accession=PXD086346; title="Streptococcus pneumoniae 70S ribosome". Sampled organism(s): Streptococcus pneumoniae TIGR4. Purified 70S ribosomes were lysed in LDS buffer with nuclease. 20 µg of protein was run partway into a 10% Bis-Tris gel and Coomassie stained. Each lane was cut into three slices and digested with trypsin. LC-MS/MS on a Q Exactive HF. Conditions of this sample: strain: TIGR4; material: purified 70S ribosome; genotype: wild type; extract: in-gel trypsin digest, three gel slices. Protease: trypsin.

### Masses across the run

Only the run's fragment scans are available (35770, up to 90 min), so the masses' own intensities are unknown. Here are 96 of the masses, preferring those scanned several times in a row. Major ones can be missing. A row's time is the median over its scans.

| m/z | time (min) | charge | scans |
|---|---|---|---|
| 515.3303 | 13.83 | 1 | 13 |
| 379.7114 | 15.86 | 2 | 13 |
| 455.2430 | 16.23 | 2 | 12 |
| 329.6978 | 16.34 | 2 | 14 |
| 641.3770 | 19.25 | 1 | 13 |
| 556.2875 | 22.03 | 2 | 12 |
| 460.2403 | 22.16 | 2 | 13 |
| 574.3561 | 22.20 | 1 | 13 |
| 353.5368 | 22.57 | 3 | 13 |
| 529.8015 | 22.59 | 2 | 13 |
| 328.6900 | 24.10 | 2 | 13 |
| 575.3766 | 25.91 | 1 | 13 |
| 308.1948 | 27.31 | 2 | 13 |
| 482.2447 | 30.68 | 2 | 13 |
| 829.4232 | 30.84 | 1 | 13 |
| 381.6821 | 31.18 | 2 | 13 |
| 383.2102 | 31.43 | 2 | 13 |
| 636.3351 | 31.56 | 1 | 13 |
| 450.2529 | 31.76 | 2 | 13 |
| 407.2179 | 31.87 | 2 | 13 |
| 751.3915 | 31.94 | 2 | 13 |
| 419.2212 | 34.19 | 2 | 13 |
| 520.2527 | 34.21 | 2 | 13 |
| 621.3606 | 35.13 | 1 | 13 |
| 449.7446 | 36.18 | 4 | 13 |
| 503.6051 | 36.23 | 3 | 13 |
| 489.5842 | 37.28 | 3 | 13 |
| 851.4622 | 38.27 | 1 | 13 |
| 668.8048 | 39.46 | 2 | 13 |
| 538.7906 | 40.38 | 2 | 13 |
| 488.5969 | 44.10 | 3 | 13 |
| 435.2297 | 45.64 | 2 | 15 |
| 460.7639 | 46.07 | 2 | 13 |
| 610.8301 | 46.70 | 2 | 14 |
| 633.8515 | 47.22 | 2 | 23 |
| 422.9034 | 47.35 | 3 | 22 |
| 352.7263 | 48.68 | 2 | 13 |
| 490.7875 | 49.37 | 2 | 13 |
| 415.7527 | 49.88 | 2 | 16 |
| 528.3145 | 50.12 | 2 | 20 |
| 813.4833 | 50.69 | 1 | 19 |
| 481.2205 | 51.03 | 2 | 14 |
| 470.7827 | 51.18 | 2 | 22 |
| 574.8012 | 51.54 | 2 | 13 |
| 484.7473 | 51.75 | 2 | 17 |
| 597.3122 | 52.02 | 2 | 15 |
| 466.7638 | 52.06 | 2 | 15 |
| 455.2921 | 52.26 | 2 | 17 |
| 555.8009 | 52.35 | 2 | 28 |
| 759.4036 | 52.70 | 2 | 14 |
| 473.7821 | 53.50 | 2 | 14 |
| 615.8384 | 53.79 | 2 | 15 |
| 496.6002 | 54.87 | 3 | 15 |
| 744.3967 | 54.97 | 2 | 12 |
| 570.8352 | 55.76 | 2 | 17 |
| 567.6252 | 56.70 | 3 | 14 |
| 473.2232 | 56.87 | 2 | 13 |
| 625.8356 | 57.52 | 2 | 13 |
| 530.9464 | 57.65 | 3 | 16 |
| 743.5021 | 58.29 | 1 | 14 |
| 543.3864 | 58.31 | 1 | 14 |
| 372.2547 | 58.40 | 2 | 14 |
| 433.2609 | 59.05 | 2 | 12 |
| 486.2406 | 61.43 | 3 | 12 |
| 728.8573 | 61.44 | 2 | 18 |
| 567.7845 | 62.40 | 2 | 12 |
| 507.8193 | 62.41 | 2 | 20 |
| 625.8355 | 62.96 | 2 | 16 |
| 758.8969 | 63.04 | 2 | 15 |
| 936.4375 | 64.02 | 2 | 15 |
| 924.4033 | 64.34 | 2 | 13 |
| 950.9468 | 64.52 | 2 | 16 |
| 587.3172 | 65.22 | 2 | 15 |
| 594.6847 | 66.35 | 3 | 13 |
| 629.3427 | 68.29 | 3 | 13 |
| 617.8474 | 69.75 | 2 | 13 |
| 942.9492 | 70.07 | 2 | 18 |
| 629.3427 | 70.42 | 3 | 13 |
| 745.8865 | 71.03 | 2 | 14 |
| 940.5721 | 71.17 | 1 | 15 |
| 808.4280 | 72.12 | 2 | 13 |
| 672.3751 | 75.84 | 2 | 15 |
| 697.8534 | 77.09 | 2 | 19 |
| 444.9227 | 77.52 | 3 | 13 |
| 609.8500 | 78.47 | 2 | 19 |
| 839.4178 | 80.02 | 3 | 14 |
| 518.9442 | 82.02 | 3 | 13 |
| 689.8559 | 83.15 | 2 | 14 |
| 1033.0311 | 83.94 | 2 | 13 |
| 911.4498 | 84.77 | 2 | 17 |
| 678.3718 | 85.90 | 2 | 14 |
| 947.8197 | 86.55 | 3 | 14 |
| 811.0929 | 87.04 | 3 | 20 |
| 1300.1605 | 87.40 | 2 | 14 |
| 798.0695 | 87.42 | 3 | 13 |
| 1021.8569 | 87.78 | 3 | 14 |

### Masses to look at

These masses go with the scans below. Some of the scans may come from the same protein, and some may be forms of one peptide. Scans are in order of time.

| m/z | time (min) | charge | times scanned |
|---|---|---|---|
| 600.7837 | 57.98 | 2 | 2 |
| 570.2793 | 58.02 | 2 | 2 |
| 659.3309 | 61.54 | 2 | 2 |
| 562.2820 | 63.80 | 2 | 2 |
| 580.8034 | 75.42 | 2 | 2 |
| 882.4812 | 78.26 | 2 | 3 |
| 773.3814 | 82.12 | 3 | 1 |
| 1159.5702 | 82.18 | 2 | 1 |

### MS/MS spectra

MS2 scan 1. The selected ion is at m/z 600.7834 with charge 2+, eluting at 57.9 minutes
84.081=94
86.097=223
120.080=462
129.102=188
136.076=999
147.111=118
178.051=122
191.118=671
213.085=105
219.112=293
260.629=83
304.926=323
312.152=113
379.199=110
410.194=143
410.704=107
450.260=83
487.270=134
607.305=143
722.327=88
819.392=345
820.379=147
Sequence: AFYPDVETMK
Posterior probability: 0.99
Interpreted peaks: y1 147.111; y3 379.199; y5 607.305; y6 722.327; y7 819.392; y7++ 410.194; b2 219.112; y1-H2O 129.102; a2 191.118; internal-PD 213.085; internal-PDV 312.152; immonium K-NH3 84.081; immonium F 120.080; immonium Y 136.076

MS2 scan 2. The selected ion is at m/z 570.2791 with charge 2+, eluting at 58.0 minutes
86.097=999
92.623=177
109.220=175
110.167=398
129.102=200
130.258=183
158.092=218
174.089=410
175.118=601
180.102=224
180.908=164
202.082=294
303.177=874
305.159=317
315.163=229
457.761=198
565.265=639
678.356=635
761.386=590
Sequence: NSIM[Oxidation]LFDGAR
Posterior probability: 0.50
Competing matches: NSIM[Oxidation]IFDGAR (confidence 0.50)
Interpreted peaks for the first candidate: y1 175.118; y3 303.177; y5 565.265; y6 678.356; b2 202.082; b3 315.163; y1-NH3 158.092; y7-CH4SO 761.386; a2 174.089; immonium L/I 86.097

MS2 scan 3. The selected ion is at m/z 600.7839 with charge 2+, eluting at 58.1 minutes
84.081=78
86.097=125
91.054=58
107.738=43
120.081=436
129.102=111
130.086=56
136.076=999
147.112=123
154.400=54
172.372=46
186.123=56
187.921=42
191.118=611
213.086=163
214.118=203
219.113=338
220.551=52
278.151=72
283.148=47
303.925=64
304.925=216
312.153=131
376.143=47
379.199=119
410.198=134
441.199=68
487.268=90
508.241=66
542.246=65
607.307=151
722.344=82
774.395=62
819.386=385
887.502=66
The same precursor as scan 1 and at about the same time. The peaks in common include that scan's b2, y1, y3, y5, y7 and y7++.
Sequence: AFYPDVETMK
Posterior probability: 0.99
Interpreted peaks: y1 147.112; y2 278.151; y3 379.199; y4 508.241; y5 607.307; y7 819.386; y7++ 410.198; b2 219.113; y1-H2O 129.102; y1-NH3 130.086; a2 191.118; internal-PD 213.086; internal-PDV 312.153; internal-PDVE 441.199; internal-PDVET 542.246; immonium K-NH3 84.081; immonium F 120.081; immonium Y 136.076

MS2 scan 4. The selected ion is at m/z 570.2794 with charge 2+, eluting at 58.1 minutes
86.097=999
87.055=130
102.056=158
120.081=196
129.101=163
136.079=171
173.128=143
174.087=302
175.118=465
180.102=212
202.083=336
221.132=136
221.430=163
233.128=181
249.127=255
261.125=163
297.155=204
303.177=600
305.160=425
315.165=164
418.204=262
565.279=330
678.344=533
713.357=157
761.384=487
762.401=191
Sequence: NSIM[Oxidation]LFDGAR
Posterior probability: 0.50
Competing matches: NSIM[Oxidation]IFDGAR (confidence 0.50)
Interpreted peaks for the first candidate: y1 175.118; y3 303.177; y4 418.204; y5 565.279; y6 678.344; b2 202.083; b3 315.165; b3-H2O 297.155; a1 87.055; a2 174.087; internal-IM[Oxidation] 261.125; immonium L/I 86.097; immonium F 120.081

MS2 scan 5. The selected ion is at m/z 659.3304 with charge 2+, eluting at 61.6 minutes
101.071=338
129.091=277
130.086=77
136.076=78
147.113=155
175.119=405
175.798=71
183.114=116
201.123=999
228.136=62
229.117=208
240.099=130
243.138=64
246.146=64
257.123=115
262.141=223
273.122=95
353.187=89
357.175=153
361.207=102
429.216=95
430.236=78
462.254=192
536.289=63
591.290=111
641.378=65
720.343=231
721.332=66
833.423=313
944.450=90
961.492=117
Sequence: DLQQLEETVDK
Posterior probability: 0.99
Interpreted peaks: y1 147.113; y2 262.141; y3 361.207; y4 462.254; y5 591.290; y6 720.343; y7 833.423; y8 961.492; b2 229.117; b3 357.175; y1-NH3 130.086; y8-NH3 944.450; a2 201.123; internal-QQ 257.123; immonium Q 101.071

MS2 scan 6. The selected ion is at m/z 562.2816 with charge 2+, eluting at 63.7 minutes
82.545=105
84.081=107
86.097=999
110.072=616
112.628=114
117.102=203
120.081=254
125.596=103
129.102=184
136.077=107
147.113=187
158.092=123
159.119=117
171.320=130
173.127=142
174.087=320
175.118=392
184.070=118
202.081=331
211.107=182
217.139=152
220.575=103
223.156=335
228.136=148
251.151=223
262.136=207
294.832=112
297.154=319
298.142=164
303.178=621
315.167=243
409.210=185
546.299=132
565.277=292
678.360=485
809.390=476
Sequence: NSIMLFDGAR
Posterior probability: 0.50
Competing matches: NSIMIFDGAR (confidence 0.50)
Interpreted peaks for the first candidate: y1 175.118; y3 303.178; y5 565.277; y6 678.360; y7 809.390; b2 202.081; b3 315.167; y1-NH3 158.092; b2-H2O 184.070; b3-H2O 297.154; b3-NH3 298.142; a2 174.087; immonium L/I 86.097; immonium F 120.081

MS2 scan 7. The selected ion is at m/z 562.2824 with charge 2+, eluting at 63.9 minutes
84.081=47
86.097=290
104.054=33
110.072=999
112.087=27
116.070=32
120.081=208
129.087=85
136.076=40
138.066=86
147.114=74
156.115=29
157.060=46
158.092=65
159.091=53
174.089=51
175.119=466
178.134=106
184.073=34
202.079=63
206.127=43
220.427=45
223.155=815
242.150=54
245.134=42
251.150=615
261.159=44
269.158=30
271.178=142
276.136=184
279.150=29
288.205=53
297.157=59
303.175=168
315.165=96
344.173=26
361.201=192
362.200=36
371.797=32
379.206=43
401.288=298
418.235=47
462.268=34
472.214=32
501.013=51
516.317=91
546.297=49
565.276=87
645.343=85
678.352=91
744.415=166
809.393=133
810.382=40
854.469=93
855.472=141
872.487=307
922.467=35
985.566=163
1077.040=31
Sequence: NSIMLFDGAR
Posterior probability: 0.50
Competing matches: NSIMIFDGAR (confidence 0.50)
Interpreted peaks for the first candidate: y1 175.119; y3 303.175; y5 565.276; y6 678.352; y7 809.393; y8 922.467; b2 202.079; b3 315.165; y1-NH3 158.092; b2-H2O 184.073; b3-H2O 297.157; a2 174.089; immonium L/I 86.097; immonium M 104.054; immonium R-NH3 112.087; immonium F 120.081

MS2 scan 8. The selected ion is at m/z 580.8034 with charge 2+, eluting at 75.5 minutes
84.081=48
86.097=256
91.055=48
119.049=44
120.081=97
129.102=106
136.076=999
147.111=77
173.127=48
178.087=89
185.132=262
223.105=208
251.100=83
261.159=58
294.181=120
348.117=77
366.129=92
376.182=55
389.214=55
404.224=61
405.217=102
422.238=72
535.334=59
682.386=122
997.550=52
Sequence: YSDLFLQFK
Posterior probability: 0.99
Interpreted peaks: y1 147.111; y2 294.181; y3 422.238; y4 535.334; y5 682.386; y8 997.550; b2 251.100; b3 366.129; y1-H2O 129.102; y3-NH3 405.217; b3-H2O 348.117; a2 223.105; internal-LF 261.159; internal-FLQ 389.214; immonium K-NH3 84.081; immonium L/I 86.097; immonium F 120.081; immonium Y 136.076

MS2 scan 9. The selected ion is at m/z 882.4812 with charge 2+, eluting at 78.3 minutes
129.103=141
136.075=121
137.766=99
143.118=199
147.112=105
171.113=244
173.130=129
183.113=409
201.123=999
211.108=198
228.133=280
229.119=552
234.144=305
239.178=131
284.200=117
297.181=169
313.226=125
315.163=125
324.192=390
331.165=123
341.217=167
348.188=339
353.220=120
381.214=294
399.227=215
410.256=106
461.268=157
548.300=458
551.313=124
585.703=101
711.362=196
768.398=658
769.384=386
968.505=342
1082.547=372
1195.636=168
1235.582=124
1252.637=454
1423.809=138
Sequence: EVLGLGLNSLGYSLNSK
Posterior probability: 0.99
Interpreted peaks: y1 147.112; y2 234.144; y3 348.188; y4 461.268; y5 548.300; y6 711.362; y7 768.398; y9 968.505; y10 1082.547; y11 1195.636; y12 1252.637; b2 229.119; b4 399.227; y1-H2O 129.103; y3-NH3 331.165; b2-H2O 211.108; b3-H2O 324.192; b4-H2O 381.214; b6-H2O 551.313; a2 201.123; internal-LG-CO 143.118; internal-LG 171.113; internal-LN 228.133; internal-LNS 315.163; internal-LGLG 341.217; immonium Y 136.075

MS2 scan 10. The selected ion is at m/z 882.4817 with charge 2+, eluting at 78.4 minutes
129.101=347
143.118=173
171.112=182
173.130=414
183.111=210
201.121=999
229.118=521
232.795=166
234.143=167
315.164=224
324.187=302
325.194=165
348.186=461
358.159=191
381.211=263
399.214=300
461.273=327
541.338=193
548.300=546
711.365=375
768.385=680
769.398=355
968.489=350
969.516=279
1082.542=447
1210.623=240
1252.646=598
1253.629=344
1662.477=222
The same precursor as scan 9 and at about the same time. Recurring here: that scan's y2, y3, y4, y5, y6, y7, y10 and y12.
Sequence: EVLGLGLNSLGYSLNSK
Posterior probability: 0.99
Interpreted peaks: y2 234.143; y3 348.186; y4 461.273; y5 548.300; y6 711.365; y7 768.385; y10 1082.542; y12 1252.646; b2 229.118; y1-H2O 129.101; b3-H2O 324.187; b4-H2O 381.211; a2 201.121; internal-LG-CO 143.118; internal-LG 171.112; internal-LNS 315.164

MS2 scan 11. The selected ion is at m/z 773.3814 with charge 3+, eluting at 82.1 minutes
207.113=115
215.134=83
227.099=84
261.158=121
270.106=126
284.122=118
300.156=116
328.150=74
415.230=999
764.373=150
Sequence: IEGIENIGPEFLNQSFDPGNK
Posterior probability: 0.40
Competing matches: LEGLENIGPEFLNQSFDPGNK (confidence 0.20); none of these (confidence 0.40)
Interpreted peaks for the first candidate: y2 261.158; y4 415.230; b3 300.156; internal-DPG 270.106; internal-GPE 284.122

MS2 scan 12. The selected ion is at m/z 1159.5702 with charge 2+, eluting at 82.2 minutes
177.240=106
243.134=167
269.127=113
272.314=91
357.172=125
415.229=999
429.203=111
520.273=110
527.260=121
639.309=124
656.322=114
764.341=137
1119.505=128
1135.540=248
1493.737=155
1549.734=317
Sequence: IEGIENIGPEFLNQSFDPGNK
Posterior probability: 0.40
Competing matches: LEGLENIGPEFLNQSFDPGNK (confidence 0.20); none of these (confidence 0.40)
Interpreted peaks for the first candidate: y4 415.229; y14 1549.734; b2 243.134; b6 656.322; b6-NH3 639.309; internal-PGN 269.127

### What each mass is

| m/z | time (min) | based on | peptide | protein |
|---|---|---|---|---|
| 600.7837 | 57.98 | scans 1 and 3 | AFYPDVETMK | potD |
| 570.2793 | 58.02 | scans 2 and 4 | NSIM[Oxidation]LFDGAR (I or L uncertain) | potD |
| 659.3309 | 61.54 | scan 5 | DLQQLEETVDK | potD |
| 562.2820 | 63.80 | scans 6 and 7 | NSIMLFDGAR (I or L uncertain) | potD |
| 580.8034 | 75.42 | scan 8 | YSDLFLQFK | potD |
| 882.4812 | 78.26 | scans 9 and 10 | EVLGLGLNSLGYSLNSK | potD |
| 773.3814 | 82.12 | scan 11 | IEGIENIGPEFLNQSFDPGNK (only a guess) | potD, if the peptide is right |
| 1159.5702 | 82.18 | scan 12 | IEGIENIGPEFLNQSFDPGNK (only a guess) | potD, if the peptide is right |

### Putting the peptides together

- Scans 1, 2, 3, 4, 5, 6, 7, 8, 9 and 10: 5 peptides of Spermidine/putrescine ABC transporter, spermidine/putrescine-binding protein (potD, A0A0H2UQH7). These scans cover residues 167-204, 319-328 and 344-352 of its 356 residues. Scans 11 and 12 may belong here too.